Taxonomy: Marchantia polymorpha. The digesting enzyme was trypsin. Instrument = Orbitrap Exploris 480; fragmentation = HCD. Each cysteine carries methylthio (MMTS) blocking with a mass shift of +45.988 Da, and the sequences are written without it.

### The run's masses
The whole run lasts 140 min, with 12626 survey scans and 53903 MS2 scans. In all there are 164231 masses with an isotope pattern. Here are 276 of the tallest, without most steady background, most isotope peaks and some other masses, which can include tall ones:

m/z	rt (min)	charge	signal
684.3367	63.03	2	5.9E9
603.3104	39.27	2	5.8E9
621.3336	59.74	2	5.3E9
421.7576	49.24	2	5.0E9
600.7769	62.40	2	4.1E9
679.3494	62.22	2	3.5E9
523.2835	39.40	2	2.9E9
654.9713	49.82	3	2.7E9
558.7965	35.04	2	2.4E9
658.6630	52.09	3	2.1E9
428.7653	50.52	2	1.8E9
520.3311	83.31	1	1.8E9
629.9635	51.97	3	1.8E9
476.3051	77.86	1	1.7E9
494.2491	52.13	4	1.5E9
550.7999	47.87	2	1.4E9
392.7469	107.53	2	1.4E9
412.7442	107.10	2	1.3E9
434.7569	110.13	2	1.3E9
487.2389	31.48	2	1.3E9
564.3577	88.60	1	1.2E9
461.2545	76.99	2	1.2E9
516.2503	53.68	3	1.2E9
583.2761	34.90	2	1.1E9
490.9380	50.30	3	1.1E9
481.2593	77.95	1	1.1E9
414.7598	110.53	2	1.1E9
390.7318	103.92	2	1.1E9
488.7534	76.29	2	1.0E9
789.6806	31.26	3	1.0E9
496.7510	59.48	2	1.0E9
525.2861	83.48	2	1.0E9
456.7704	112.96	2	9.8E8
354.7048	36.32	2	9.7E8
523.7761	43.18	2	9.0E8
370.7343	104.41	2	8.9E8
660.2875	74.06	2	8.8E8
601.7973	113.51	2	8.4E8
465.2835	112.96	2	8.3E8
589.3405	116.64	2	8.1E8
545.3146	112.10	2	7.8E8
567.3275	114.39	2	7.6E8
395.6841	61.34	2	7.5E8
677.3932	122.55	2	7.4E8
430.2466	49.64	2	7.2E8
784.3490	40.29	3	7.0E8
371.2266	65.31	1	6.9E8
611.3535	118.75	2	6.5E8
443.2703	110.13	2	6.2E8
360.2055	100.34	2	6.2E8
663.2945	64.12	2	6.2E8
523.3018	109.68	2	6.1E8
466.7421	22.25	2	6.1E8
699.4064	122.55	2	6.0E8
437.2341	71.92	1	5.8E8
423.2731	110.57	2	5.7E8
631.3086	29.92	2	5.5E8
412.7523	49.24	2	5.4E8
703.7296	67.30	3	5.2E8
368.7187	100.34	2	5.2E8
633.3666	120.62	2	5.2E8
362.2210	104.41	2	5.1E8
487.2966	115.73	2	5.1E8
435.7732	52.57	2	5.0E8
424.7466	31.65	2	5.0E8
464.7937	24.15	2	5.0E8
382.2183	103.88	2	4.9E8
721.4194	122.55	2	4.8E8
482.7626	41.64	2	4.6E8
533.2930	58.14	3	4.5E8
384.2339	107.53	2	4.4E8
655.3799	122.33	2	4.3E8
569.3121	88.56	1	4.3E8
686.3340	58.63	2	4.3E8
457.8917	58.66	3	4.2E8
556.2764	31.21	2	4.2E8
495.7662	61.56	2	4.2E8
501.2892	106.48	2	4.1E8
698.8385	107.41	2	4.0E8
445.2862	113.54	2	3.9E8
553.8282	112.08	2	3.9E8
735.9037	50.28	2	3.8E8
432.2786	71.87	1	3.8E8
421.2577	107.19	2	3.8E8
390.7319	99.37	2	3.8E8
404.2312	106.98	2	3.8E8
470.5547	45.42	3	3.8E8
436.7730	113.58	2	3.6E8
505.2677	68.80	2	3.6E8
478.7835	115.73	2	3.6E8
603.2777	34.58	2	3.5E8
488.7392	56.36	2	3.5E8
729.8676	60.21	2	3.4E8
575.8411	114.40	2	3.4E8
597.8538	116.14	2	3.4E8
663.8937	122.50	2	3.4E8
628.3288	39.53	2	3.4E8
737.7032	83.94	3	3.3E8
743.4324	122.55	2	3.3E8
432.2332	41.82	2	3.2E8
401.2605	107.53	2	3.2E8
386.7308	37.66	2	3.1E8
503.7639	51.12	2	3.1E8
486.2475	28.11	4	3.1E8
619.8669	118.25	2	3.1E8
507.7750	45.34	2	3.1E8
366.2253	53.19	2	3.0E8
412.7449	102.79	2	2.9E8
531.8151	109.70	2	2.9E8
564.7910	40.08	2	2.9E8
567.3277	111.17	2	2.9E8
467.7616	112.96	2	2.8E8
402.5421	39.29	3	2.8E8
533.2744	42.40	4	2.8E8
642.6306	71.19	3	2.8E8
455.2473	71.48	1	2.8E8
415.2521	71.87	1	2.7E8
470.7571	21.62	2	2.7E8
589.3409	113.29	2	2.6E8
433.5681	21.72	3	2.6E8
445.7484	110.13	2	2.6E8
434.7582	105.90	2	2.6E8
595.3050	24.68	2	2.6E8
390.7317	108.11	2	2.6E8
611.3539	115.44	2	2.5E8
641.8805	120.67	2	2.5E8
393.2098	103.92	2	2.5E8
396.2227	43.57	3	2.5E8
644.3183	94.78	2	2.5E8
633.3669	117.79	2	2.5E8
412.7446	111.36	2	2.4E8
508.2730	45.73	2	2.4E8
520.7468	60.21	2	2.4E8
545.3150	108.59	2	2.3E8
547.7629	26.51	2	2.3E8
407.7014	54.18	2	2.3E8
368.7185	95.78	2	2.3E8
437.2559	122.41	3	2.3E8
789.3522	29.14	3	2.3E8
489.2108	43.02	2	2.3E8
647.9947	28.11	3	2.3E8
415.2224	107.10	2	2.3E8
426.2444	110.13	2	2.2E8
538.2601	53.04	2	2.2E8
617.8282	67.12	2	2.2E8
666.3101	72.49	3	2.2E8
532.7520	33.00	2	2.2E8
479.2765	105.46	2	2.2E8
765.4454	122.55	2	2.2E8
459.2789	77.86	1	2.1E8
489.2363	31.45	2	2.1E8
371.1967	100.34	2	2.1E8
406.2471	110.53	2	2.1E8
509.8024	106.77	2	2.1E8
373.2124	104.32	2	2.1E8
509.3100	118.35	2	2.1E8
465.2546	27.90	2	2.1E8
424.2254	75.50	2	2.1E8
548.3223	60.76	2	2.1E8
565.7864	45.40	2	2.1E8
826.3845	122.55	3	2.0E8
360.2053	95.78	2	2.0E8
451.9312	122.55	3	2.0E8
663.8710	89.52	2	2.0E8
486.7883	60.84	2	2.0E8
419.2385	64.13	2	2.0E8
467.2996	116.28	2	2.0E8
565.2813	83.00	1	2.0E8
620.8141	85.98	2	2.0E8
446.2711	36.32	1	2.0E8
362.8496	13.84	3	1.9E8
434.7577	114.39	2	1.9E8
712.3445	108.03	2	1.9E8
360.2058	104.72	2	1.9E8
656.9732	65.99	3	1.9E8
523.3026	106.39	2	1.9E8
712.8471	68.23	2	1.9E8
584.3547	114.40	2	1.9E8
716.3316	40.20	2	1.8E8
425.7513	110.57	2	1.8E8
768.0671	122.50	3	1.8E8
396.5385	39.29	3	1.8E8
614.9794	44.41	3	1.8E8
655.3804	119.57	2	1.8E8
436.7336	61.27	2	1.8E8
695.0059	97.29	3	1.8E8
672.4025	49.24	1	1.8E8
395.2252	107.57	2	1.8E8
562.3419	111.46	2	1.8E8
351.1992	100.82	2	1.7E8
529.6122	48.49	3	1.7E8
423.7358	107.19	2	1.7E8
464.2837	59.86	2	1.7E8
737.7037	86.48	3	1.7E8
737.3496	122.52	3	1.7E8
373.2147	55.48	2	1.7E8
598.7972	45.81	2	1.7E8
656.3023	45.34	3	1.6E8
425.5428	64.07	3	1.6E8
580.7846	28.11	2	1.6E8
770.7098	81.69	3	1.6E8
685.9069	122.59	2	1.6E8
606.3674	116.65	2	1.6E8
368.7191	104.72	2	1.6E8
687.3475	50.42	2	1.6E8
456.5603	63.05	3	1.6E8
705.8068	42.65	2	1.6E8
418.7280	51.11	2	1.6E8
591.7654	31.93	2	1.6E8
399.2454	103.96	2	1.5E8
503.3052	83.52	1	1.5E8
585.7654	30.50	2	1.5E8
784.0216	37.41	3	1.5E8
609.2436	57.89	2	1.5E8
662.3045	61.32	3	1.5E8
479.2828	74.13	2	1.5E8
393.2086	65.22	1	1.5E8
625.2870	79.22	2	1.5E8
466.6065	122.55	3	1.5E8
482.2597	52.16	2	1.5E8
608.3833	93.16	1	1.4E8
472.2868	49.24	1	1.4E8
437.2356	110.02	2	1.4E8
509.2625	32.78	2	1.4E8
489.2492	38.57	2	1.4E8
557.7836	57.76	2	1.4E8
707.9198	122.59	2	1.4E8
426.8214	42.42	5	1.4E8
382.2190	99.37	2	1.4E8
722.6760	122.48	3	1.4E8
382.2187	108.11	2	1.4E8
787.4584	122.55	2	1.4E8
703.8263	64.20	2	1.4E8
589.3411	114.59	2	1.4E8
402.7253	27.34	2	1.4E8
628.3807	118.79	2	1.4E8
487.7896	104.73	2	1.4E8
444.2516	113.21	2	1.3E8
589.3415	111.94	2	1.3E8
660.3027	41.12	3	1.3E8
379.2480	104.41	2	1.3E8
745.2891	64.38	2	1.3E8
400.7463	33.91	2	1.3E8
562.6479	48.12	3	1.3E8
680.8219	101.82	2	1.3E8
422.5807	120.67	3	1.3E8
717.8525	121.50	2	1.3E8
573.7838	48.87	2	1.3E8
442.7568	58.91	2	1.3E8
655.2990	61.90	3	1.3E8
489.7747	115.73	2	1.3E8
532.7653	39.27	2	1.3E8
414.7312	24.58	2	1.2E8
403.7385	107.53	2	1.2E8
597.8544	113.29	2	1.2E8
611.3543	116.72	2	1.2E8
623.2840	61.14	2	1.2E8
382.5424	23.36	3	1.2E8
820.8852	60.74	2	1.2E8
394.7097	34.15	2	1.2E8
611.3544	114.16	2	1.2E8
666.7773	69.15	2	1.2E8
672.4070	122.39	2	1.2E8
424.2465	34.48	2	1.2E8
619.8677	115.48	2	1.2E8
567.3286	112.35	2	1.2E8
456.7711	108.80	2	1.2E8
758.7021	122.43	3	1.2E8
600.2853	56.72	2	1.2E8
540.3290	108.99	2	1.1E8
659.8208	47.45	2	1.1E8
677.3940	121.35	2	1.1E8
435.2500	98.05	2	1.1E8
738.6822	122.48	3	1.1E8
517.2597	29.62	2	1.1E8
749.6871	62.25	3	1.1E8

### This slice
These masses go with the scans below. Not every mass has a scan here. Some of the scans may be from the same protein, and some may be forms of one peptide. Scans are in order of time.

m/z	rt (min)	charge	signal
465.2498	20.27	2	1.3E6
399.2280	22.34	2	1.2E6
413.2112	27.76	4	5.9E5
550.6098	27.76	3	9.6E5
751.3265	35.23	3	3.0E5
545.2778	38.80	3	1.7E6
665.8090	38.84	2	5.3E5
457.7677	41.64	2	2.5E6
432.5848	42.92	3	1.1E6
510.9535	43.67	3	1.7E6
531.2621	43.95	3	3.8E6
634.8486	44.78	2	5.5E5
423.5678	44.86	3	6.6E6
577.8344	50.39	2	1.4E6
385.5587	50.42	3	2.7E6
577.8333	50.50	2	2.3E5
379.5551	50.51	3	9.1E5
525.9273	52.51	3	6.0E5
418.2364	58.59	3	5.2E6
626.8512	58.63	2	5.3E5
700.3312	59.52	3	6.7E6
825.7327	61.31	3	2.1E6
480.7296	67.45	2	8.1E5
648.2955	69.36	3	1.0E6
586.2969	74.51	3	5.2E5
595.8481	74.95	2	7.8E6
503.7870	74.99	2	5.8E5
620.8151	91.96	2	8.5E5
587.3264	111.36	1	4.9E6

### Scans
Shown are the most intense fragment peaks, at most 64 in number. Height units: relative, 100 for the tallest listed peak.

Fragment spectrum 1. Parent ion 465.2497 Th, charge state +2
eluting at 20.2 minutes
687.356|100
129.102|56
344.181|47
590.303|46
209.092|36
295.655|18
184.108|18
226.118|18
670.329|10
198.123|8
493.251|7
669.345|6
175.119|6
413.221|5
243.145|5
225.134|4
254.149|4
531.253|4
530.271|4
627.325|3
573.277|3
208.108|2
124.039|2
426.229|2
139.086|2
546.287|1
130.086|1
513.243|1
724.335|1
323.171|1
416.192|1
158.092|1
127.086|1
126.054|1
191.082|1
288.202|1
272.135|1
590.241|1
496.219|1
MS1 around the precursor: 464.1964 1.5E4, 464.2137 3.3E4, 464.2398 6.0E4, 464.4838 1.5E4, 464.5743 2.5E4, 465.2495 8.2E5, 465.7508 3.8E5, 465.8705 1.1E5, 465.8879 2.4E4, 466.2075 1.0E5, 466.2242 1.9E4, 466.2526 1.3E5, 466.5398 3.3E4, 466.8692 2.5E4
Peak assignments: 158.09 = y_1-NH3+, 175.12 = y_1+, 225.13 = b_2-H2O+, 226.12 = b_2-NH3+, 243.15 = b_2+, 272.14 = y_2-NH3+, 295.66 = y_5++, 323.17 = b_3-NH3+, 344.18 = y_6++, 416.19 = int PGFN, 493.25 = y_4+, 513.24 = int PPGFN, 573.28 = y_5-NH3+, 590.30 = y_5+, 670.33 = y_6-NH3+, 687.36 = y_6+
Rank 1: NKPPGFNR
Conf.: 99%

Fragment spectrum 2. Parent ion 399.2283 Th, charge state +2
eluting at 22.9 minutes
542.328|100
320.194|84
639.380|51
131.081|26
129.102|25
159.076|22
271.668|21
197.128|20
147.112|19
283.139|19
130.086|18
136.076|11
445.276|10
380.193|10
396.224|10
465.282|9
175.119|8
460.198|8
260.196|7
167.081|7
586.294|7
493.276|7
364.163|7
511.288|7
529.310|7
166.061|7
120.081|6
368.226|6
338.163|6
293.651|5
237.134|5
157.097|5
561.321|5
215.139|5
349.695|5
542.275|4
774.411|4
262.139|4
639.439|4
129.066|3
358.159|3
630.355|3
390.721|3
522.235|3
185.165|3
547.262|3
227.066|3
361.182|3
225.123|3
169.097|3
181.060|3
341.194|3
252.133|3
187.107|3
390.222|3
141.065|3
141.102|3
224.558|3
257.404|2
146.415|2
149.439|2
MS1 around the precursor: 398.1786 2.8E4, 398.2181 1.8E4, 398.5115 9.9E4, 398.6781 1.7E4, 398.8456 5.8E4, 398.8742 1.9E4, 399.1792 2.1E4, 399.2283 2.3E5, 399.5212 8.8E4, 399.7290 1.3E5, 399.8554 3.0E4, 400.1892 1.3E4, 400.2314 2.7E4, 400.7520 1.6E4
Peak assignments: 129.10 = y_1-H2O+, 130.09 = y_1-NH3+, 131.08 = a_2+, 141.07 = b_2-H2O+, 147.11 = y_1+, 159.08 = b_2+, 252.13 = int PPG, 260.20 = y_2+, 271.67 = y_5++, 283.14 = int PGQ, 320.19 = y_6++, 380.19 = int PPGQ, 390.22 = prec-H2O++, 396.22 = int PGQL, 445.28 = y_4+, 493.28 = int PPGQL, 542.33 = y_5+, 639.38 = y_6+
Rank 1: ASPPGQLK
Conf.: 98%

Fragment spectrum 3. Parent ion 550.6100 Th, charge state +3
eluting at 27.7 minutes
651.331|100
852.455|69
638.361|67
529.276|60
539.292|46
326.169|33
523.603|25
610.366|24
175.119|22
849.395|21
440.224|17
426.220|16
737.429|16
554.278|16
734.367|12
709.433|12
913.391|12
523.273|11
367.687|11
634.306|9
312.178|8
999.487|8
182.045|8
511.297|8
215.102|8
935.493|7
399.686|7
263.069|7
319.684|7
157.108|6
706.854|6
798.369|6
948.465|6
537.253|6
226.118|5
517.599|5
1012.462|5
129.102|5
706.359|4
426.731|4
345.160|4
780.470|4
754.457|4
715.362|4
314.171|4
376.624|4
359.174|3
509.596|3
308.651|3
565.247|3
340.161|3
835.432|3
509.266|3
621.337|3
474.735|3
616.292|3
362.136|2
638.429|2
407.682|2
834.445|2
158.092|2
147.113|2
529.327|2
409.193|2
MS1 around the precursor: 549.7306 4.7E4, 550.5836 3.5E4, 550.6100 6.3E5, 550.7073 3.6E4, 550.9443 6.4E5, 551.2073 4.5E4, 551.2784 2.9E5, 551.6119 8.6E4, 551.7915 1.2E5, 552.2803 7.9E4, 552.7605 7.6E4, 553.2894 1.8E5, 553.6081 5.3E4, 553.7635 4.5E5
Peak assignments: 157.11 = y_1-H2O+, 158.09 = y_1-NH3+, 175.12 = y_1+, 215.10 = int VD, 226.12 = int PQ, 263.07 = int DM[+15.9949], 312.18 = y_2+, 314.17 = int VVD, 319.68 = b_6++, 326.17 = y_5++, 340.16 = int PQN, 362.14 = int VDM[+15.9949], 367.69 = y_6-CH4SO++, 399.69 = y_6++, 409.19 = y_3-NH3+, 426.22 = y_3+, 426.73 = b_8++, 440.22 = b_4+, 511.30 = a_5+, 529.28 = prec-CH4SO+++, 537.25 = y_4-NH3+, 539.29 = b_5+, 554.28 = y_4+, 610.37 = a_6+, 621.34 = b_6-NH3+, 634.31 = y_5-NH3+, 638.36 = b_6+, 651.33 = y_5+, 709.43 = a_7+, 734.37 = y_6-CH4SO+, 737.43 = b_7+, 798.37 = y_6+, 834.45 = b_8-H2O+, 835.43 = b_8-NH3+, 849.40 = y_7-CH4SO+, 852.46 = b_8+, 913.39 = y_7+, 935.49 = b_9-CH4SO+, 948.47 = y_8-CH4SO+, 999.49 = b_9+, 1012.46 = y_8+
Rank 1: RPGEVVVDM[+15.9949]PQNHR
Conf.: 99%

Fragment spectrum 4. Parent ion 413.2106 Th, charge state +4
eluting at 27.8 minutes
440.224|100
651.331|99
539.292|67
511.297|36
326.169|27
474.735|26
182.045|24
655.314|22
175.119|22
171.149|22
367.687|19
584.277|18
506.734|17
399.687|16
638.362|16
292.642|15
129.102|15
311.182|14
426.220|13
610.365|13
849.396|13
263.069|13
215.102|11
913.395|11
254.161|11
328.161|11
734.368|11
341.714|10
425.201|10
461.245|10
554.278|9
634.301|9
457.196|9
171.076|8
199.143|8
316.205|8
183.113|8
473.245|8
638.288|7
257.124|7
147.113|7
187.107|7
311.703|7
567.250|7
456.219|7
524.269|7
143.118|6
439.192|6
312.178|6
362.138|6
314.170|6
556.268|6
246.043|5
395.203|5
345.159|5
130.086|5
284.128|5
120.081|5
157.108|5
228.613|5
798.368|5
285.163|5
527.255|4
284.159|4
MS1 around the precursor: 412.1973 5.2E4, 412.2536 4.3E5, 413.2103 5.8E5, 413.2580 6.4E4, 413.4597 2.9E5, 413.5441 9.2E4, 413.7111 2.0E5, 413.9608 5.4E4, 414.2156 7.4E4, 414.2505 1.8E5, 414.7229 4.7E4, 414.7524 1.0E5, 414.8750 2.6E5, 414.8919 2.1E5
Same neutral mass as scan 3, at another charge and at about the same time. Recurring here: that scan's y_2+, y_3+, y_4+, y_5+, y_5++, y_6+, y_6++ and y_7+.
Peak assignments: 157.11 = y_1-H2O+, 171.15 = int VV-CO, 175.12 = y_1+, 187.11 = int VD-CO, 199.14 = int VV, 215.10 = int VD, 254.16 = b_2+, 263.07 = int DM[+15.9949], 311.18 = b_3+, 312.18 = y_2+, 314.17 = int VVD, 326.17 = y_5++, 362.14 = int VDM[+15.9949], 367.69 = y_6-CH4SO++, 399.69 = y_6++, 425.20 = y_7-CH4SO++, 426.22 = y_3+, 440.22 = b_4+, 457.20 = y_7++, 474.74 = y_8-CH4SO++, 506.73 = y_8++, 511.30 = a_5+, 524.27 = y_9-CH4SO++, 539.29 = b_5+, 554.28 = y_4+, 556.27 = y_9++, 610.37 = a_6+, 634.30 = y_5-NH3+, 638.36 = b_6+, 651.33 = y_5+, 734.37 = y_6-CH4SO+, 798.37 = y_6+, 849.40 = y_7-CH4SO+, 913.40 = y_7+
Rank 1: RPGEVVVDM[+15.9949]PQNHR
Conf.: 99%

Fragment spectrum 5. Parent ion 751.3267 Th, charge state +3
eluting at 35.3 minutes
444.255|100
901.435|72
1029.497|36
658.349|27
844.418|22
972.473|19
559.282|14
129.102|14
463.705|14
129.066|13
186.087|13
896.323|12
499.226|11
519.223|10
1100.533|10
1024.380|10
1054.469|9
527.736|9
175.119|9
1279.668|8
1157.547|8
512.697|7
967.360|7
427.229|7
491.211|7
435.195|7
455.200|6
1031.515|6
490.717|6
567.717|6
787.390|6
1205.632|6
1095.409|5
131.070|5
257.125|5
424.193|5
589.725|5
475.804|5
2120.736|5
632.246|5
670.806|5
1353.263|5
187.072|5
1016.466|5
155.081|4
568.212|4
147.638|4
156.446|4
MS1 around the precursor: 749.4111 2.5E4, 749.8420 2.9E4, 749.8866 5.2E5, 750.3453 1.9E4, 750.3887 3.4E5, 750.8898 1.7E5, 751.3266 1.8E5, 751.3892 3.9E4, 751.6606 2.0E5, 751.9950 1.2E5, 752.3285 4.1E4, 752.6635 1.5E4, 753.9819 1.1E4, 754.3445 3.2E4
Peak assignments: 129.07 = int GA, 175.12 = y_1+, 186.09 = int GGA, 187.07 = int GE, 257.13 = b_5-H3PO4++, 427.23 = y_4-NH3+, 435.20 = b_11-H3PO4++, 444.26 = y_4+, 463.71 = b_12-H3PO4++, 499.23 = b_13-H3PO4++, 512.70 = b_12++, 527.74 = b_14-H3PO4++, 559.28 = y_5+, 567.72 = b_14-H2O++, 568.21 = b_14-NH3++, 632.25 = b_16-NH3++, 658.35 = y_6+, 787.39 = y_7+, 844.42 = y_8+, 896.32 = b_10+, 901.44 = y_9+, 967.36 = b_11+, 972.47 = y_10+, 1024.38 = b_12+, 1029.50 = y_11+, 1054.47 = b_14-H3PO4+, 1095.41 = b_13+, 1100.53 = y_12+, 1157.55 = y_13+
Rank 1: KNSS[+79.9663]NGGGGGAGAGAGAGGEVDPTAR
Conf.: 50%
Also possible: KNS[+79.9663]SNGGGGGAGAGAGAGGEVDPTAR, 45%

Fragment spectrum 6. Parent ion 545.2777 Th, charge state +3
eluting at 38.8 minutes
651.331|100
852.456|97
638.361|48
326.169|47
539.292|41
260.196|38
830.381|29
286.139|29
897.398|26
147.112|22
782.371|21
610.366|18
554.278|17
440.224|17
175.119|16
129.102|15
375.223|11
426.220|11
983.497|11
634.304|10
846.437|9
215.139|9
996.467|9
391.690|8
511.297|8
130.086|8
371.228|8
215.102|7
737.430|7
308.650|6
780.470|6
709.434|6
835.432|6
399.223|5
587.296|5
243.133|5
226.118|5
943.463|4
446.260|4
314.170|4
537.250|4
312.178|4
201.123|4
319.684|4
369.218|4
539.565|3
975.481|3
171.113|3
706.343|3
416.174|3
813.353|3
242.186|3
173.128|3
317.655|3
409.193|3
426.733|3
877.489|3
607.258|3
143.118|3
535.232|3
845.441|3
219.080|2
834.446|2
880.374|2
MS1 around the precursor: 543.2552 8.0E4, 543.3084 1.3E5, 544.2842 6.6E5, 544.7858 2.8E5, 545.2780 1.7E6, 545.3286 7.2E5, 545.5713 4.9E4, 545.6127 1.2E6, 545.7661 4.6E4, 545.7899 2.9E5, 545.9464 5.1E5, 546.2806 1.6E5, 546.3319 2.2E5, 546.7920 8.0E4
Relative to scan 3, the neutral mass is about 16.00 Da lighter. The peaks in common include scan 3's b_8+, b_8++, y_1+, y_2+, y_3+, y_4+, y_5+ and y_5++. Moved by the same mass, divided by the ion's charge: that scan's b_9+ to 983.50, y_6+ to 782.37, y_6++ to 391.69, y_7+ to 897.40, y_8+ to 996.47.
Peak assignments: 175.12 = y_1+, 215.10 = int VD, 226.12 = int PQ, 286.14 = int GEV, 312.18 = y_2+, 314.17 = int VVD, 317.66 = y_5-NH3++, 319.68 = b_6++, 326.17 = y_5++, 369.22 = b_7++, 391.69 = y_6++, 409.19 = y_3-NH3+, 426.22 = y_3+, 426.73 = b_8++, 440.22 = b_4+, 511.30 = a_5+, 537.25 = y_4-NH3+, 539.29 = b_5+, 554.28 = y_4+, 610.37 = a_6+, 634.30 = y_5-NH3+, 638.36 = b_6+, 651.33 = y_5+, 709.43 = a_7+, 737.43 = b_7+, 782.37 = y_6+, 834.45 = b_8-H2O+, 835.43 = b_8-NH3+, 852.46 = b_8+, 880.37 = y_7-NH3+, 897.40 = y_7+, 983.50 = b_9+, 996.47 = y_8+
Rank 1: RPGEVVVDMPQNHR
Conf.: 99%

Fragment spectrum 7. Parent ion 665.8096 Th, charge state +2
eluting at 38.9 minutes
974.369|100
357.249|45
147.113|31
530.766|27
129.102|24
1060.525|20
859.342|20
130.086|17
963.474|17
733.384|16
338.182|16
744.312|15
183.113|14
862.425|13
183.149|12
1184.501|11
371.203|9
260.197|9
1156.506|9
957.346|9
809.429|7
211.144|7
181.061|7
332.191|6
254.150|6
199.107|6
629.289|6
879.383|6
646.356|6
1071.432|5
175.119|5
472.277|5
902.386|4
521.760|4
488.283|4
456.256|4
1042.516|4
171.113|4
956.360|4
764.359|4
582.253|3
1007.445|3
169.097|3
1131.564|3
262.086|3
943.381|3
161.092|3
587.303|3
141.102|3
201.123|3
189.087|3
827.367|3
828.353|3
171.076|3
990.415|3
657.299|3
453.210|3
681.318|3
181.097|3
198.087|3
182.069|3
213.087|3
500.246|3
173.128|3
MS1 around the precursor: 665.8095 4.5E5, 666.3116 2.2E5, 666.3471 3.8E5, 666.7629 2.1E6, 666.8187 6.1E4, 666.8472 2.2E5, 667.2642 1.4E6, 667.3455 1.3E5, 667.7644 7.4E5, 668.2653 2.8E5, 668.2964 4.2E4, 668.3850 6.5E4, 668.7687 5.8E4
Peak assignments: 129.10 = y_1-H2O+, 130.09 = y_1-NH3+, 147.11 = y_1+, 183.15 = int PL-CO, 211.14 = int PL, 213.09 = int DP, 260.20 = y_2+, 357.25 = y_3+, 371.20 = b_3+, 472.28 = y_4+, 500.25 = b_4+, 587.30 = y_5+, 629.29 = b_5+, 657.30 = prec-NH3++, 744.31 = b_6+, 859.34 = b_7+, 943.38 = y_8-NH3+, 956.36 = b_8-H2O+, 957.35 = b_8-NH3+, 974.37 = b_8+, 1156.51 = y_10-H2O+, 1184.50 = b_10+
Rank 1: RVDEEDDDPLK
Conf.: 99%
Further peaks fit a co-eluting peptide: LSAPTESGTGVGQK (2+, m/z 666.34): 201.12 = b_2+, 332.19 = y_3+, 488.28 = y_5+, 646.36 = y_7+, 733.38 = y_8+, 862.43 = y_9+, 963.47 = y_10+, 1060.53 = y_11+, 1131.56 = y_12+

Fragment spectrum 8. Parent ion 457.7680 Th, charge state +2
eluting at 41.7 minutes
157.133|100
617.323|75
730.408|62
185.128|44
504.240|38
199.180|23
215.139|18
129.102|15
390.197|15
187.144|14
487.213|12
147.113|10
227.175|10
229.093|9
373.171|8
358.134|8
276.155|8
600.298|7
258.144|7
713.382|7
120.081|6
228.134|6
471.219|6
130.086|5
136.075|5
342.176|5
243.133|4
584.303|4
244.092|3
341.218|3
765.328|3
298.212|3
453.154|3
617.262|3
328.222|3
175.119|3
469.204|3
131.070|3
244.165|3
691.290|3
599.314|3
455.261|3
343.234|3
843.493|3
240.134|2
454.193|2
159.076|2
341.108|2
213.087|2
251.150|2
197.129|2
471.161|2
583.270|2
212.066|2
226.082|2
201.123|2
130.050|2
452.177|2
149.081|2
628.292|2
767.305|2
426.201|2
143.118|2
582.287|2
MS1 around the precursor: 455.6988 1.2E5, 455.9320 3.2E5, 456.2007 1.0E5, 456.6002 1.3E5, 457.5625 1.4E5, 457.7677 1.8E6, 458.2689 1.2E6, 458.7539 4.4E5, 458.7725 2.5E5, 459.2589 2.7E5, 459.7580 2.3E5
Peak assignments: 129.10 = y_1-H2O+, 130.09 = y_1-NH3+, 147.11 = y_1+, 157.13 = a_2+, 185.13 = b_2+, 199.18 = int LI-CO, 226.08 = int NE-H2O, 227.18 = int LI, 228.13 = int LN, 229.09 = int NN, 244.09 = int NE, 258.14 = y_2-H2O+, 276.16 = y_2+, 298.21 = b_3+, 341.22 = int ILN, 342.18 = int LNN, 358.13 = int NNE, 373.17 = y_3-NH3+, 390.20 = y_3+, 455.26 = int ILNN, 471.22 = int LNNE, 487.21 = y_4-NH3+, 504.24 = y_4+, 599.31 = y_5-H2O+, 600.30 = y_5-NH3+, 617.32 = y_5+, 713.38 = y_6-NH3+, 730.41 = y_6+, 843.49 = y_7+
Rank 1: ALILNNEK
Conf.: 99%

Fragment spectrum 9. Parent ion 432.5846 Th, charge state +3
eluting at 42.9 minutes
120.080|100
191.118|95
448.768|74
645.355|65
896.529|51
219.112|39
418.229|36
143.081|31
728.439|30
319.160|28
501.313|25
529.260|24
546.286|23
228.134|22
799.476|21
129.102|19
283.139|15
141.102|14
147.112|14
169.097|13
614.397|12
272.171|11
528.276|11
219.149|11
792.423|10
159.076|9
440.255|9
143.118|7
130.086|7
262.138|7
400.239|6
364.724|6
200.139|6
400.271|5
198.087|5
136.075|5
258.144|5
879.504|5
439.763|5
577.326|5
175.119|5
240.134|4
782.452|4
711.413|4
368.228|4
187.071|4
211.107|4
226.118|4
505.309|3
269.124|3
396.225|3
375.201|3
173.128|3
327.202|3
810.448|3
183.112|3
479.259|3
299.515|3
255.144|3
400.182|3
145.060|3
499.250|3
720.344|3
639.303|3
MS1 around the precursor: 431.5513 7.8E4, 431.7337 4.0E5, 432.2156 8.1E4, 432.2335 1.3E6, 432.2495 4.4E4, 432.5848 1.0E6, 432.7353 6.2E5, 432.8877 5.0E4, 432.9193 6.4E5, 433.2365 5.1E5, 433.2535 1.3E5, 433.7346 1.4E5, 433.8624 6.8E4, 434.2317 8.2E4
Peak assignments: 143.08 = b_2+, 175.12 = y_1+, 240.13 = int SGL-H2O, 255.14 = y_2-NH3+, 258.14 = int SGL, 269.12 = b_4-H2O+, 272.17 = y_2+, 283.14 = int PAN, 327.20 = int TKP, 364.72 = y_6++, 396.23 = int LPAN, 400.24 = y_7++, 439.76 = y_8-H2O++, 440.26 = y_8-NH3++, 448.77 = y_8++, 479.26 = b_6-H2O+, 501.31 = y_4+, 505.31 = y_9++, 614.40 = y_5+, 711.41 = y_6-NH3+, 728.44 = y_6+, 782.45 = y_7-NH3+, 799.48 = y_7+, 879.50 = y_8-NH3+, 896.53 = y_8+
Rank 1: AASGLPANLTKPR
Conf.: 99%

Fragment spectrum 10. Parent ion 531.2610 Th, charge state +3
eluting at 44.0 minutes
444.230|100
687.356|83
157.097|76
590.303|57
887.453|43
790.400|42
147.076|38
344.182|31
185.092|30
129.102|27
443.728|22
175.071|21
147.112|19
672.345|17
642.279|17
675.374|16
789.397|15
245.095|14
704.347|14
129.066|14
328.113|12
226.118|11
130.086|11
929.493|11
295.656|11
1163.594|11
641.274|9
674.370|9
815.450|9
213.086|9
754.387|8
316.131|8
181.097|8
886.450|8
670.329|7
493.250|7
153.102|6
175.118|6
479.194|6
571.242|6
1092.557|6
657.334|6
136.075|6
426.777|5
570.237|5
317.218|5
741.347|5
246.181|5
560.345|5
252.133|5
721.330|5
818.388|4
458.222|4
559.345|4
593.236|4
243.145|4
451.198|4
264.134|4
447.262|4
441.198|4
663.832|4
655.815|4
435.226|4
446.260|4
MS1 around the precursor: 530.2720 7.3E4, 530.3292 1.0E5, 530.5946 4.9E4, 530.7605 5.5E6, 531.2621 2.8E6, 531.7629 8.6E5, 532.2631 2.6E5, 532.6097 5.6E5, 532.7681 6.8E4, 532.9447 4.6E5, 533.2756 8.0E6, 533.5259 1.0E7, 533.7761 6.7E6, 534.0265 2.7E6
Against scan 1, this peptide measures about 662.28 Da heavier. Shared peaks include that scan's y_1+, y_4+, y_5+, y_5++, y_6+ and y_6++.
Peak assignments: 136.08 = Y immonium, 157.10 = a_2+, 175.12 = y_1+, 185.09 = b_2+, 252.13 = int PPG, 264.13 = b_3-H2O+, 295.66 = y_5++, 316.13 = int PM[+15.9949]A, 344.18 = y_6++, 479.19 = int PM[+15.9949]AY, 493.25 = y_4+, 590.30 = y_5+, 593.24 = int PM[+15.9949]AYN, 655.82 = y_11++, 670.33 = y_6-NH3+, 672.35 = y_12-CH4SO++, 687.36 = y_6+, 704.35 = y_12++, 721.33 = int PM[+15.9949]AYNK, 815.45 = y_7+, 929.49 = y_8+, 1092.56 = y_9+, 1163.59 = y_10+
Rank 1: SPPM[+15.9949]AYNKPPGFNR
Conf.: 99%

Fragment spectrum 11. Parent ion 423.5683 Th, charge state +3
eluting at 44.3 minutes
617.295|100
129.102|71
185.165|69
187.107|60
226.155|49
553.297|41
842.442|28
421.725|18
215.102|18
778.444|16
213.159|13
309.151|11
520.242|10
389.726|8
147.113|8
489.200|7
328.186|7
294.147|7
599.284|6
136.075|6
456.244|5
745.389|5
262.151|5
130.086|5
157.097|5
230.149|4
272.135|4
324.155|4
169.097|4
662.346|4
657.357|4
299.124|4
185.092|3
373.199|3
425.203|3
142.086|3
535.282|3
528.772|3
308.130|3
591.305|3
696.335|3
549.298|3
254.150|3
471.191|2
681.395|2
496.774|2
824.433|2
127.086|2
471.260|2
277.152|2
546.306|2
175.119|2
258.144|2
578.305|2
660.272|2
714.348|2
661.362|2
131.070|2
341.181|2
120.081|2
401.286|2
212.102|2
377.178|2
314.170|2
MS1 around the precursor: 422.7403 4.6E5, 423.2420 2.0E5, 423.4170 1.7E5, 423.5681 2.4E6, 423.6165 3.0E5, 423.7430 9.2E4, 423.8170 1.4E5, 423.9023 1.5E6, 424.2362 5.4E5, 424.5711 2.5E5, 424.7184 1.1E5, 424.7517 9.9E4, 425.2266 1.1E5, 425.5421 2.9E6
Peak assignments: 129.10 = y_1-H2O+, 130.09 = y_1-NH3+, 147.11 = y_1+, 185.17 = a_2+, 187.11 = int VD-CO, 213.16 = b_2+, 215.10 = int VD, 226.16 = int PK, 230.15 = y_2-CH4SO+, 277.15 = y_5-CH4SO++, 294.15 = y_2+, 309.15 = y_5++, 314.17 = int VDV, 324.16 = int PPE, 328.19 = b_3+, 373.20 = y_6++, 389.73 = y_7-CH4SO++, 421.73 = y_7++, 456.24 = y_4-CH4SO+, 471.19 = int PPEM[+15.9949], 471.26 = y_8++, 496.77 = y_9-CH4SO++, 520.24 = y_4+, 528.77 = y_9++, 546.31 = y_10-CH4SO++, 549.30 = int PKPPE, 553.30 = y_5-CH4SO+, 578.31 = y_10++, 599.28 = y_5-H2O+, 617.30 = y_5+, 681.40 = y_6-CH4SO+, 696.34 = int PKPPEM[+15.9949], 745.39 = y_6+, 778.44 = y_7-CH4SO+, 824.43 = y_7-H2O+, 842.44 = y_7+
Rank 1: LVDVPKPPEM[+15.9949]K
Conf.: 99%

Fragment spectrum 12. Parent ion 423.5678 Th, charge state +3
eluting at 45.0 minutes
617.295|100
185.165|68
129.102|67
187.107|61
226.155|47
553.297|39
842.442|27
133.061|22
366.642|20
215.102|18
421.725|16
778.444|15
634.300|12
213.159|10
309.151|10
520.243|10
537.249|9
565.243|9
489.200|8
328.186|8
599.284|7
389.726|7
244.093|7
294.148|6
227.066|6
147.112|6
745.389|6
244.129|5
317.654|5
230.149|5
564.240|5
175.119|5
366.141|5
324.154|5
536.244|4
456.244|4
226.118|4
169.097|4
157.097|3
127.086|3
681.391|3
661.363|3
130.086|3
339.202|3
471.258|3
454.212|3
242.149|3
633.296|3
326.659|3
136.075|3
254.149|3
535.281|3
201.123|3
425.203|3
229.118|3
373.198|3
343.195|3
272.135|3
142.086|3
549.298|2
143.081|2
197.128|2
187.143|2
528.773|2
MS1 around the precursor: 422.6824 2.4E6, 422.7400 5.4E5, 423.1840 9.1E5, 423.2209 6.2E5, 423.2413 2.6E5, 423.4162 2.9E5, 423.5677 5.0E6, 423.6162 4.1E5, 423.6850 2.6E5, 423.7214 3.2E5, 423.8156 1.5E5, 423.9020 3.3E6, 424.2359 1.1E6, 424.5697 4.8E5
Same precursor as scan 11. Shared peaks include that scan's y_5+, y_5++, y_6+, y_6++, y_7+, y_7++, y_8++ and y_9++.
Peak assignments: 129.10 = y_1-H2O+, 130.09 = y_1-NH3+, 147.11 = y_1+, 185.17 = a_2+, 213.16 = b_2+, 230.15 = y_2-CH4SO+, 294.15 = y_2+, 309.15 = y_5++, 324.15 = int PPE, 328.19 = b_3+, 373.20 = y_6++, 389.73 = y_7-CH4SO++, 421.73 = y_7++, 456.24 = y_4-CH4SO+, 471.26 = y_8++, 520.24 = y_4+, 528.77 = y_9++, 553.30 = y_5-CH4SO+, 599.28 = y_5-H2O+, 617.30 = y_5+, 681.39 = y_6-CH4SO+, 745.39 = y_6+, 778.44 = y_7-CH4SO+, 842.44 = y_7+
Rank 1: LVDVPKPPEM[+15.9949]K
Conf.: 99%

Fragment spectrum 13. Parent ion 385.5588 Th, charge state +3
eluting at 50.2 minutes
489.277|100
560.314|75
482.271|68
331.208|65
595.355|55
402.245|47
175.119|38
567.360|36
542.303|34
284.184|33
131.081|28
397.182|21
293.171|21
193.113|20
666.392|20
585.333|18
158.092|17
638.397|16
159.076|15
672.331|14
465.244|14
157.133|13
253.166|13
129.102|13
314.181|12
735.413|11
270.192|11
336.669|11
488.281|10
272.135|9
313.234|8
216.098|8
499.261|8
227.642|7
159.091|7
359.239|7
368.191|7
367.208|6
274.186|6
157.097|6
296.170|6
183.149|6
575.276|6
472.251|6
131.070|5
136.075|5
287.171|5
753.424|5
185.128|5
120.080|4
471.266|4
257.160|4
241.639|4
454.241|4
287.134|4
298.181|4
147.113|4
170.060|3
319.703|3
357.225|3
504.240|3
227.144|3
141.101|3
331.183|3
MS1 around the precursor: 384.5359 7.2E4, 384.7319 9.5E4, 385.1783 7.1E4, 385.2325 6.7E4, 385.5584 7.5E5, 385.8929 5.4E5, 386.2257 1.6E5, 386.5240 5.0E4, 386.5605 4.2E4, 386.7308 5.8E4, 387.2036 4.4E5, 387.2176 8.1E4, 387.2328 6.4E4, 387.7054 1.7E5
Peak assignments: 129.10 = int GV-CO, 131.08 = int AS-CO, 157.10 = int GV, 157.13 = int LA-CO, 158.09 = y_1-NH3+, 159.08 = int AS, 175.12 = y_1+, 185.13 = int LA, 193.11 = b_3++, 216.10 = int SAG, 241.64 = b_4++, 253.17 = b_2-NH3+, 257.16 = y_2-NH3+, 270.19 = b_2+, 272.14 = int RD, 274.19 = y_2+, 287.13 = int ASAG, 298.18 = b_5++, 314.18 = y_3-NH3+, 331.21 = y_3+, 357.23 = a_3+, 367.21 = b_3-H2O+, 368.19 = b_3-NH3+, 402.25 = y_4+, 465.24 = b_4-NH3+, 471.27 = y_5-H2O+, 472.25 = y_5-NH3+, 482.27 = b_4+, 489.28 = y_5+, 542.30 = y_6-H2O+, 560.31 = y_6+, 567.36 = a_5+, 595.36 = b_5+, 638.40 = a_6+, 666.39 = b_6+, 735.41 = b_7-H2O+, 753.42 = b_7+
Rank 1: LRDPLASAGVR
Conf.: 99%

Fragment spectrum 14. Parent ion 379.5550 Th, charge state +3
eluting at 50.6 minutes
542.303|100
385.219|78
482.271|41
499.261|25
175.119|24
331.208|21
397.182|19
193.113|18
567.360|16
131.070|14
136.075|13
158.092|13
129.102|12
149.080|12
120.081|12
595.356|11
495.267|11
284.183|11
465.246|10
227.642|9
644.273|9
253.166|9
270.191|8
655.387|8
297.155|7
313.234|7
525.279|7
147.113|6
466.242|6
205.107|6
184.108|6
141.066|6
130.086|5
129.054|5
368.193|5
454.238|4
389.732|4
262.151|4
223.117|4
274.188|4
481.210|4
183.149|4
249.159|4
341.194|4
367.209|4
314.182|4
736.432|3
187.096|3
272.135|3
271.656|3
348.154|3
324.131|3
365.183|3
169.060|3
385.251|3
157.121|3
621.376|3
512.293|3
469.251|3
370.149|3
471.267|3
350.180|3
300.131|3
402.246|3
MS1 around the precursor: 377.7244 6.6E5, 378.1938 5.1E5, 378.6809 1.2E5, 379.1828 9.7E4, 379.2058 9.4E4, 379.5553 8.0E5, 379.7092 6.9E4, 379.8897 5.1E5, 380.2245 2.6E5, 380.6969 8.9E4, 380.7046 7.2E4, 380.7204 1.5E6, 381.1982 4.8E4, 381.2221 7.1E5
Compared with scan 13, the neutral mass is about 18.01 Da lighter. Recurring here: that scan's b_2+, b_3++, b_4+, b_5+, y_1+, y_2+, y_3+ and y_4+. Moved by the same mass: scan 13's y_5+ to 471.27, y_6+ to 542.30.
Peak assignments: 141.07 = int AS[-18.0106], 158.09 = y_1-NH3+, 175.12 = y_1+, 184.11 = b_3-H2O++, 193.11 = b_3++, 253.17 = b_2-NH3+, 270.19 = b_2+, 271.66 = y_6++, 272.14 = int RD, 274.19 = y_2+, 297.16 = int S[-18.0106]AGV, 314.18 = y_3-NH3+, 331.21 = y_3+, 367.21 = b_3-H2O+, 368.19 = b_3-NH3+, 385.22 = b_3+, 402.25 = y_4+, 454.24 = y_5-NH3+, 465.25 = b_4-NH3+, 471.27 = y_5+, 482.27 = b_4+, 512.29 = y_10++, 525.28 = y_6-NH3+, 542.30 = y_6+, 567.36 = a_5+, 595.36 = b_5+, 655.39 = y_7+
Rank 1: LRDPLAS[-18.0106]AGVR
Conf.: 90%

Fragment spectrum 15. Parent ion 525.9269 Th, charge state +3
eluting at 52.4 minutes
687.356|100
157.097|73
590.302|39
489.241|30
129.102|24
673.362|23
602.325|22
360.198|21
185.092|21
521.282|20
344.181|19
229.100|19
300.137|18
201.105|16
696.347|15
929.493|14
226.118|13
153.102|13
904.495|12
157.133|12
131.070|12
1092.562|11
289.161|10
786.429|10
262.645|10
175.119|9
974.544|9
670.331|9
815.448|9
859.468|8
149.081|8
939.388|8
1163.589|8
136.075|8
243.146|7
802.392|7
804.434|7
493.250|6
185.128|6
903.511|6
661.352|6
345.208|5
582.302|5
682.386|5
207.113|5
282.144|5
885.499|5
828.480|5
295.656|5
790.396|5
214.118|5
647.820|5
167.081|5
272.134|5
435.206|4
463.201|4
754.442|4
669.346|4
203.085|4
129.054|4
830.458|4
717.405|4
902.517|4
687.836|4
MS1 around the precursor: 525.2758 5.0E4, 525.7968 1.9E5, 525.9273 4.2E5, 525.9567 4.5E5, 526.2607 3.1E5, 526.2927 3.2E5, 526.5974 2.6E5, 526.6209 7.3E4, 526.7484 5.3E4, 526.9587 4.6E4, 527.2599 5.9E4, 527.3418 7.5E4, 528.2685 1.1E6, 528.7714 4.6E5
Against scan 10, this peptide measures about 16.00 Da lighter. The peaks in common include that scan's y_5+, y_5++, y_6+, y_6++, y_7+, y_8+, y_9+ and y_10+. Moved by the same mass, divided by the ion's charge: that scan's y_11++ to 647.82, y_12++ to 696.35.
Peak assignments: 136.08 = Y immonium, 157.10 = a_2+, 167.08 = b_2-H2O+, 175.12 = y_1+, 185.09 = b_2+, 201.11 = int PM-CO, 203.09 = int MA, 229.10 = int PM, 243.15 = int NK, 272.13 = y_2-NH3+, 282.14 = b_3+, 289.16 = y_2+, 295.66 = y_5++, 300.14 = int PMA, 344.18 = y_6++, 463.20 = int PMAY, 493.25 = y_4+, 582.30 = y_10++, 590.30 = y_5+, 647.82 = y_11++, 670.33 = y_6-NH3+, 687.36 = y_6+, 687.84 = y_12-NH3++, 696.35 = y_12++, 815.45 = y_7+, 929.49 = y_8+, 1092.56 = y_9+, 1163.59 = y_10+
Rank 1: SPPMAYNKPPGFNR
Conf.: 99%

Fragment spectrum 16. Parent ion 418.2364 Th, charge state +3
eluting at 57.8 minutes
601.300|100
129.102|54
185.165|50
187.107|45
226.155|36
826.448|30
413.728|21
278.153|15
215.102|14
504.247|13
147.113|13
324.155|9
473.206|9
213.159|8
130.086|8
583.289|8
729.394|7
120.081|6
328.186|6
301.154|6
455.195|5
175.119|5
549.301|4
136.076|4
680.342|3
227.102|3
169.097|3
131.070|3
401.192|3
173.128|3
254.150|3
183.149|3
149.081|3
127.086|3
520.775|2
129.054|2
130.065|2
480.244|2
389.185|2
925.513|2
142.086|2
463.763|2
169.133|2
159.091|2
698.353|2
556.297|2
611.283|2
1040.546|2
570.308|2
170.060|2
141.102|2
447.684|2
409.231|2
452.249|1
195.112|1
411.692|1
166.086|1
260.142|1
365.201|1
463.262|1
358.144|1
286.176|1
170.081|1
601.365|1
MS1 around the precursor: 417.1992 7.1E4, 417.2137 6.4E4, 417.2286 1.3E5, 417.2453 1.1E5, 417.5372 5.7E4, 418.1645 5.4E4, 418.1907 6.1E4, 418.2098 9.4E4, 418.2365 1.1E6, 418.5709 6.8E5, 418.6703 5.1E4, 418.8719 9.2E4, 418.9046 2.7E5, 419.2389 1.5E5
Relative to scan 12, this peptide measures about 15.99 Da lighter. The peaks in common include that scan's b_2+, b_3+ and y_1+. Shifted by that mass, divided by the ion's charge: that scan's y_2+ to 278.15, y_4+ to 504.25, y_5+ to 601.30, y_5++ to 301.15, y_6+ to 729.39.
Peak assignments: 129.10 = y_1-H2O+, 130.09 = y_1-NH3+, 147.11 = y_1+, 185.17 = a_2+, 187.11 = int VD-CO, 195.11 = int PP, 213.16 = b_2+, 215.10 = int VD, 226.16 = int PK, 227.10 = int PE, 260.14 = y_2-H2O+, 278.15 = y_2+, 301.15 = y_5++, 324.16 = int PPE, 328.19 = b_3+, 358.14 = int PEM, 365.20 = y_6++, 389.19 = y_3-H2O+, 413.73 = y_7++, 452.25 = int KPPE, 455.20 = int PPEM, 463.26 = y_8++, 504.25 = y_4+, 520.78 = y_9++, 549.30 = int PKPPE, 570.31 = y_10++, 583.29 = y_5-H2O+, 601.30 = y_5+, 680.34 = int PKPPEM, 729.39 = y_6+, 826.45 = y_7+, 925.51 = y_8+, 1040.55 = y_9+
Rank 1: LVDVPKPPEMK
Conf.: 99%

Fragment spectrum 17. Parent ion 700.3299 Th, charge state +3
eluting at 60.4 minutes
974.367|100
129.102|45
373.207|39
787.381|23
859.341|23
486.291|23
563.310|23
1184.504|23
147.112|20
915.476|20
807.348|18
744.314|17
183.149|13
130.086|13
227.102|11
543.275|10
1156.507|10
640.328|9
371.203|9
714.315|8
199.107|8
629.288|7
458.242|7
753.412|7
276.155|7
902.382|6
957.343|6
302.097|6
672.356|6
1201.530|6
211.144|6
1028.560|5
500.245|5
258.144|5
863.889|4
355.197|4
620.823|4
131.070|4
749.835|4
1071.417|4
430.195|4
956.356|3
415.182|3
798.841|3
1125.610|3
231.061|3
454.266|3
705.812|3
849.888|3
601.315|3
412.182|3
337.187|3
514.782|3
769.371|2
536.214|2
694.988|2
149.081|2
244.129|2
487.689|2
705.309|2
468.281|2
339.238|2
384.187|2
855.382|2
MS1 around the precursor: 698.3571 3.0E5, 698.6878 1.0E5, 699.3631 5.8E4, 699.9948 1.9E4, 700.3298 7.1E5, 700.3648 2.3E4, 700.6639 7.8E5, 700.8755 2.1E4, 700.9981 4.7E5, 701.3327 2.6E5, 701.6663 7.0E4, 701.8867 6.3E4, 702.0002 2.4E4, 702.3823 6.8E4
Compared with scan 7, this peptide measures about 768.36 Da heavier. The peaks in common include scan 7's b_3+, b_4+, b_5+, b_6+, b_7+, b_8+, b_10+ and y_1+. Shifted by that mass: that scan's y_2+ to 1028.56 (y_9+ here), y_3+ to 1125.61 (y_10+ here).
Peak assignments: 129.10 = y_1-H2O+, 130.09 = y_1-NH3+, 147.11 = y_1+, 183.15 = int PL-CO, 199.11 = int PE-CO, 211.14 = int PL, 227.10 = int PE, 231.06 = int DD, 244.13 = int KD, 258.14 = y_2-H2O+, 276.16 = y_2+, 302.10 = int DAD, 339.24 = int PLK, 355.20 = y_3-H2O+, 371.20 = b_3+, 373.21 = y_3+, 415.18 = int DADL, 430.20 = int KDAD, 454.27 = int DPLK, 458.24 = y_8++, 468.28 = y_4-H2O+, 486.29 = y_4+, 487.69 = b_8++, 500.25 = b_4+, 514.78 = y_9++, 536.21 = b_9++, 563.31 = y_10++, 601.32 = y_5+, 620.82 = y_11++, 629.29 = b_5+, 640.33 = int PLKDAD, 672.36 = y_6+, 705.31 = b_12-H2O++, 705.81 = b_12-H2O++ isotope, 714.32 = b_12++, 744.31 = b_6+, 749.84 = b_13++, 769.37 = y_7-H2O+, 787.38 = y_7+, 798.84 = b_14-NH3++, 807.35 = b_14++, 855.38 = b_15-NH3++, 859.34 = b_7+, 863.89 = b_15++, 915.48 = y_8+, 956.36 = b_8-H2O+, 957.34 = b_8-NH3+, 974.37 = b_8+, 1028.56 = y_9+, 1071.42 = b_9+, 1125.61 = y_10+, 1156.51 = a_10+, 1184.50 = b_10+
Rank 1: RVDEEDDDPLKDADLPEK
Conf.: 99%

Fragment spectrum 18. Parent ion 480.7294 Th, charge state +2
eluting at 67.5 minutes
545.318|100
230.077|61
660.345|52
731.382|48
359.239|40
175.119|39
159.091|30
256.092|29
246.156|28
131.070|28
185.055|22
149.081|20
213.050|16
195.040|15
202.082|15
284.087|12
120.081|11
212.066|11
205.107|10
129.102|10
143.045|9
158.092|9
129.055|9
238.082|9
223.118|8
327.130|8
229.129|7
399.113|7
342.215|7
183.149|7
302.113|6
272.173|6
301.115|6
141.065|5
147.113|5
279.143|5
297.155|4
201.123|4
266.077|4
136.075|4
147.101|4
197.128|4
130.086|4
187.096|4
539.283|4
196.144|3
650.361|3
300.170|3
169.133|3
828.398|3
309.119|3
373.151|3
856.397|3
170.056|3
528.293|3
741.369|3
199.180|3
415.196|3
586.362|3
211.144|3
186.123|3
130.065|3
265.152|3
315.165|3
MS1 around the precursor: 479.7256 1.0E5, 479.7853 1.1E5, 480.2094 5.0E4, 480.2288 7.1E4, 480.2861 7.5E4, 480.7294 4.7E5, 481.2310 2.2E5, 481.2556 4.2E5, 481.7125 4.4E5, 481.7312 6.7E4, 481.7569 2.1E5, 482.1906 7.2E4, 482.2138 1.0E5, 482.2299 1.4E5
Peak assignments: 158.09 = y_1-NH3+, 159.09 = W immonium, 175.12 = y_1+, 202.08 = a_2+, 212.07 = b_2-H2O+, 213.05 = b_2-NH3+, 229.13 = y_2-NH3+, 230.08 = b_2+, 246.16 = y_2+, 272.17 = int WL-CO, 284.09 = b_3-NH3+, 300.17 = int WL, 301.12 = b_3+, 302.11 = int DW, 342.22 = y_3-NH3+, 359.24 = y_3+, 373.15 = int ADW, 399.11 = b_4-NH3+, 415.20 = int DWL, 528.29 = y_4-NH3+, 545.32 = y_4+, 660.35 = y_5+, 731.38 = y_6+, 828.40 = y_7-NH3+
Rank 1: DNADWLAR
Conf.: 99%

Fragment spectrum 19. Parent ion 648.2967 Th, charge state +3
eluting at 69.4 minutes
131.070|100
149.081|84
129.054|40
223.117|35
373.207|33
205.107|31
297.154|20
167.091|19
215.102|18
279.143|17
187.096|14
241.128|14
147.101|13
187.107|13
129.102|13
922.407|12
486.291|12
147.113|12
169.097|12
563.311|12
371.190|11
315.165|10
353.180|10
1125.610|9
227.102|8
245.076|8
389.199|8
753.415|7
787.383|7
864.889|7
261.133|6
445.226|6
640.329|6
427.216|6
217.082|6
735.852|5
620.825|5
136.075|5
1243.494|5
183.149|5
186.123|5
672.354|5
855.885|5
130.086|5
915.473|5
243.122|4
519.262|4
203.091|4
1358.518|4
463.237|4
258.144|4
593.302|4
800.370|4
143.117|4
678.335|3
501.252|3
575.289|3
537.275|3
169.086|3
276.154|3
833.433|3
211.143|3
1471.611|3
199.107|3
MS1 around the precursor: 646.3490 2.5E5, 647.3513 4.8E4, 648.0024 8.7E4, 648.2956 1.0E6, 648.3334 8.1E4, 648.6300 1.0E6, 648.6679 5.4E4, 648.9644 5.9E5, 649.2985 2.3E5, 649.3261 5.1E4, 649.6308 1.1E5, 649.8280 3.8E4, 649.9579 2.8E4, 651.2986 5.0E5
Compared with scan 17, this peptide measures about 156.10 Da lighter. Shared peaks include that scan's y_3+, y_4+, y_6+, y_7+, y_8+, y_10+, y_10++ and y_11++. Moved by the same mass: that scan's b_3+ to 215.10 (b_2+ here).
Peak assignments: 129.10 = y_1-H2O+, 130.09 = y_1-NH3+, 147.11 = y_1+, 187.11 = y_3++, 215.10 = b_2+, 258.14 = y_2-H2O+, 276.15 = y_2+, 315.17 = int KDA, 373.21 = y_3+, 486.29 = y_4+, 563.31 = y_10++, 620.83 = y_11++, 640.33 = int PLKDAD, 672.35 = y_6+, 678.34 = y_12++, 735.85 = y_13++, 787.38 = y_7+, 800.37 = y_14++, 855.89 = y_15-H2O++, 864.89 = y_15++, 915.47 = y_8+, 922.41 = y_16++, 1125.61 = y_10+
Rank 1: VDEEDDDPLKDADLPEK
Conf.: 99%

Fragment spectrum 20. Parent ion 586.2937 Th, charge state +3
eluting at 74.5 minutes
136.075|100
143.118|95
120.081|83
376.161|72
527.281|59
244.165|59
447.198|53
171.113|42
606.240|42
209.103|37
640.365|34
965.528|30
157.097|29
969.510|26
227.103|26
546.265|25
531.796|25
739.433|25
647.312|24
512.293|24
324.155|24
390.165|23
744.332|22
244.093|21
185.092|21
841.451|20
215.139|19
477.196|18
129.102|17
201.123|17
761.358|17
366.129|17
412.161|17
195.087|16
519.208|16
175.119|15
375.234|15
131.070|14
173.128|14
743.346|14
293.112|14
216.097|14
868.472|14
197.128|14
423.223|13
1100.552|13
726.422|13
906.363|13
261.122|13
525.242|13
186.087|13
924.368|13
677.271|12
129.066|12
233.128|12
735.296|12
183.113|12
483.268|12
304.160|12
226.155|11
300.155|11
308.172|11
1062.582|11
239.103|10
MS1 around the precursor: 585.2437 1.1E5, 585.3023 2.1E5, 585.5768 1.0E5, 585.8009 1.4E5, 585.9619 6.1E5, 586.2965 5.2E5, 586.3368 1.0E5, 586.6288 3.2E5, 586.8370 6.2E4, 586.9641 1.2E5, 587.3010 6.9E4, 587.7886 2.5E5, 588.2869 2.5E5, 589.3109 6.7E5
Peak assignments: 129.10 = y_1-H2O+, 136.08 = Y immonium, 226.16 = y_2-H2O+, 244.17 = y_2+, 324.16 = int EPP, 366.13 = b_3+, 423.22 = int PPEV, 483.27 = y_9++, 527.28 = y_5+, 531.80 = y_10++, 640.37 = y_6+, 677.27 = b_6-H2O+, 739.43 = y_7+, 868.47 = y_8+, 965.53 = y_9+, 1062.58 = y_10+
Rank 1: YSDLSEPPEVIGPEPK
Conf.: 99%

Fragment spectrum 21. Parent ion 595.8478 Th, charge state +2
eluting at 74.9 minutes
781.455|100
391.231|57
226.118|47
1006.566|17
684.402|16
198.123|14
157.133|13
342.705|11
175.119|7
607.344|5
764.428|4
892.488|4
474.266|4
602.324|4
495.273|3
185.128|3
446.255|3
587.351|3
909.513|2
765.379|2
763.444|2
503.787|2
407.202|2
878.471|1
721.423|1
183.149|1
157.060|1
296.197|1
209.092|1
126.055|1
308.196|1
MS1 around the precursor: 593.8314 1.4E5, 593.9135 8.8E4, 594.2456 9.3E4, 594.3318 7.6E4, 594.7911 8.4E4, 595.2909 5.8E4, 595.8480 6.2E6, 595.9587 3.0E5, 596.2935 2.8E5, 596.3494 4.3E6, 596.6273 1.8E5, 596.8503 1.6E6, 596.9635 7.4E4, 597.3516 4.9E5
Peak assignments: 157.13 = a_2+, 175.12 = y_1+, 185.13 = b_2+, 198.12 = int PQ-CO, 226.12 = int PQ, 308.20 = int PPI, 342.71 = y_6++, 391.23 = y_7++, 446.26 = y_8-H2O++, 474.27 = y_4+, 495.27 = y_9-NH3++, 503.79 = y_9++, 587.35 = y_5+, 607.34 = int PPIALD, 684.40 = y_6+, 763.44 = y_7-H2O+, 764.43 = y_7-NH3+, 781.46 = y_7+, 892.49 = y_8-NH3+, 909.51 = y_8+, 1006.57 = y_9+
Rank 1: AIPQPPIALDR
Conf.: 99%

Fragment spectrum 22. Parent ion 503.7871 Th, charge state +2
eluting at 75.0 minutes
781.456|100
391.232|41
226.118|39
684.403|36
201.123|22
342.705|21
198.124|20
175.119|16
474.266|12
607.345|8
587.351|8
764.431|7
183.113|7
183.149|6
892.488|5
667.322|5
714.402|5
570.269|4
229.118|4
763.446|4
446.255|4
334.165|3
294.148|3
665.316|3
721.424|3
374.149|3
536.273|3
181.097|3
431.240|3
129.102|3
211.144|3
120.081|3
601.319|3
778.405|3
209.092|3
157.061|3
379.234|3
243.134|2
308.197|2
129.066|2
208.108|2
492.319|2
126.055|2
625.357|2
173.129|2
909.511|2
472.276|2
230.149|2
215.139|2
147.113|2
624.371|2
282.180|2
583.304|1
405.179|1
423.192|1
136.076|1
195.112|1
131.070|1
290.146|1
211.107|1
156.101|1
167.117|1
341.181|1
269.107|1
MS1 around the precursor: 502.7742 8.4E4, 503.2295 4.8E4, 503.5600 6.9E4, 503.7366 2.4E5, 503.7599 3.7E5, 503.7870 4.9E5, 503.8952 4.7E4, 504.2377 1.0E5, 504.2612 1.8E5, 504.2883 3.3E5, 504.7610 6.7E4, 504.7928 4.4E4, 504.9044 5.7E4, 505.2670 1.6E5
Against scan 21, the neutral mass is about 184.12 Da lighter. Recurring here: that scan's y_1+, y_4+, y_5+, y_6+, y_6++, y_7+, y_7++ and y_8+.
Peak assignments: 167.12 = int PP-CO, 175.12 = y_1+, 183.15 = int PI-CO, 195.11 = int PP, 198.12 = a_2+, 201.12 = int LD-CO, 208.11 = b_2-H2O+, 209.09 = b_2-NH3+, 211.14 = int PI, 226.12 = b_2+, 229.12 = int LD, 282.18 = int PIA, 290.15 = y_2+, 308.20 = int PPI, 342.71 = y_6++, 379.23 = int PPIA, 391.23 = y_7++, 446.26 = y_8-H2O++, 474.27 = y_4+, 492.32 = int PPIAL, 587.35 = y_5+, 607.35 = int PPIALD, 684.40 = y_6+, 763.45 = y_7-H2O+, 764.43 = y_7-NH3+, 781.46 = y_7+, 892.49 = y_8-NH3+, 909.51 = y_8+
Rank 1: PQPPIALDR
Conf.: 99%

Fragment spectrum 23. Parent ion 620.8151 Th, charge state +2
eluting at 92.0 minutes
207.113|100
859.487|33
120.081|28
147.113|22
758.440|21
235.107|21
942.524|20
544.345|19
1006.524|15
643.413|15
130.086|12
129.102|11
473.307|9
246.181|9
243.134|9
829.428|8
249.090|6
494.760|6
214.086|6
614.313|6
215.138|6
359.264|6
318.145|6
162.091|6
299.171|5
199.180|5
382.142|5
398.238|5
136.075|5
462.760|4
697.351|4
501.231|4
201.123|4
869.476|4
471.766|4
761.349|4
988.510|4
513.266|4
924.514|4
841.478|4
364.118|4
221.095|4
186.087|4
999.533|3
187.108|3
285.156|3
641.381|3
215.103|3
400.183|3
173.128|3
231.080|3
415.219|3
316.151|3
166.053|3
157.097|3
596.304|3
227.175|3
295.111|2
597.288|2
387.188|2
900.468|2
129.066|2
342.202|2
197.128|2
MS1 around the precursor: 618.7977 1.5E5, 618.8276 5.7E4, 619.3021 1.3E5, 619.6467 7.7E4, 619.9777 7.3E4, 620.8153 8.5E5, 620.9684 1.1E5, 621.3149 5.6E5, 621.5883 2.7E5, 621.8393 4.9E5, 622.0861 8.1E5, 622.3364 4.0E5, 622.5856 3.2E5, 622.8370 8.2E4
Peak assignments: no assignments
Rank 1: no confident match

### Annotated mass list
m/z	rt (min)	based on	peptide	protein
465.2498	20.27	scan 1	NKPPGFNR	Mechanosensitive ion channel MscS domain-containing protein (A0A176W1U8)
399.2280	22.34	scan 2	ASPPGQLK	Mechanosensitive ion channel MscS domain-containing protein (A0A176W1U8)
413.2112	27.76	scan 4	RPGEVVVDM[+15.9949]PQNHR	Mechanosensitive ion channel MscS domain-containing protein (A0A176W1U8)
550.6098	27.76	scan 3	RPGEVVVDM[+15.9949]PQNHR	Mechanosensitive ion channel MscS domain-containing protein (A0A176W1U8)
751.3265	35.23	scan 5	KNSS[+79.9663]NGGGGGAGAGAGAGGEVDPTAR (site uncertain)	Mechanosensitive ion channel MscS domain-containing protein (A0A176W1U8)
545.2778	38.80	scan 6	RPGEVVVDMPQNHR	Mechanosensitive ion channel MscS domain-containing protein (A0A176W1U8)
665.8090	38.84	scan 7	RVDEEDDDPLK	Mechanosensitive ion channel MscS domain-containing protein (A0A176W1U8)
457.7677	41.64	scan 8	ALILNNEK	CRM domain-containing protein (A0A176VTK8)
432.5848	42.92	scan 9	AASGLPANLTKPR	Uncharacterized protein (A0A176WDU3)
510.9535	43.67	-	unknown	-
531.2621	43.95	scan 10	SPPM[+15.9949]AYNKPPGFNR	Mechanosensitive ion channel MscS domain-containing protein (A0A176W1U8)
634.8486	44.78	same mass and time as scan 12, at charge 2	LVDVPKPPEM[+15.9949]K	Mechanosensitive ion channel MscS domain-containing protein (A0A176W1U8)
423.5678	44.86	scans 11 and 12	LVDVPKPPEM[+15.9949]K	Mechanosensitive ion channel MscS domain-containing protein (A0A176W1U8)
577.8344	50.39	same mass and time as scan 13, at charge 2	LRDPLASAGVR	Mechanosensitive ion channel MscS domain-containing protein (A0A176W1U8)
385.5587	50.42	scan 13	LRDPLASAGVR	Mechanosensitive ion channel MscS domain-containing protein (A0A176W1U8)
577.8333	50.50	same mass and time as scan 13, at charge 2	LRDPLASAGVR	Mechanosensitive ion channel MscS domain-containing protein (A0A176W1U8)
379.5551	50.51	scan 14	LRDPLAS[-18.0106]AGVR	Mechanosensitive ion channel MscS domain-containing protein (A0A176W1U8)
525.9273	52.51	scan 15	SPPMAYNKPPGFNR	Mechanosensitive ion channel MscS domain-containing protein (A0A176W1U8)
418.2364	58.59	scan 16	LVDVPKPPEMK	Mechanosensitive ion channel MscS domain-containing protein (A0A176W1U8)
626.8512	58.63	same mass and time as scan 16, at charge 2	LVDVPKPPEMK	Mechanosensitive ion channel MscS domain-containing protein (A0A176W1U8)
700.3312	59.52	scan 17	RVDEEDDDPLKDADLPEK	Mechanosensitive ion channel MscS domain-containing protein (A0A176W1U8)
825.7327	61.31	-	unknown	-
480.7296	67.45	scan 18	DNADWLAR	CRM domain-containing protein (A0A176VTK8)
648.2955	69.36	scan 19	VDEEDDDPLKDADLPEK	Mechanosensitive ion channel MscS domain-containing protein (A0A176W1U8)
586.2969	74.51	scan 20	YSDLSEPPEVIGPEPK	Uncharacterized protein (A0A176WDU3)
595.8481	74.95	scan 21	AIPQPPIALDR	Mechanosensitive ion channel MscS domain-containing protein (A0A176W1U8)
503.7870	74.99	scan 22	PQPPIALDR	Mechanosensitive ion channel MscS domain-containing protein (A0A176W1U8)
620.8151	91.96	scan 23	unknown	-
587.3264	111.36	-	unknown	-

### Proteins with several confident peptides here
- Scans 1, 2, 3, 4, 5, 6, 7, 10, 11, 12, 13, 14, 15, 16, 17, 19, 21 and 22: 12 peptides of Mechanosensitive ion channel MscS domain-containing protein (AXG93_1774s1370, A0A176W1U8). These scans cover residues 290-297, 323-347, 377-427, 432-442 and 470-487 of its 1121 residues.
- Scans 8 and 18: 2 peptides of CRM domain-containing protein (AXG93_2752s1530, A0A176VTK8). These scans cover residues 347-354 and 365-372 of its 474 residues.
- Scans 9 and 20: 2 peptides of Uncharacterized protein (AXG93_1962s1060, A0A176WDU3). These scans cover residues 21-36 and 131-143 of its 176 residues.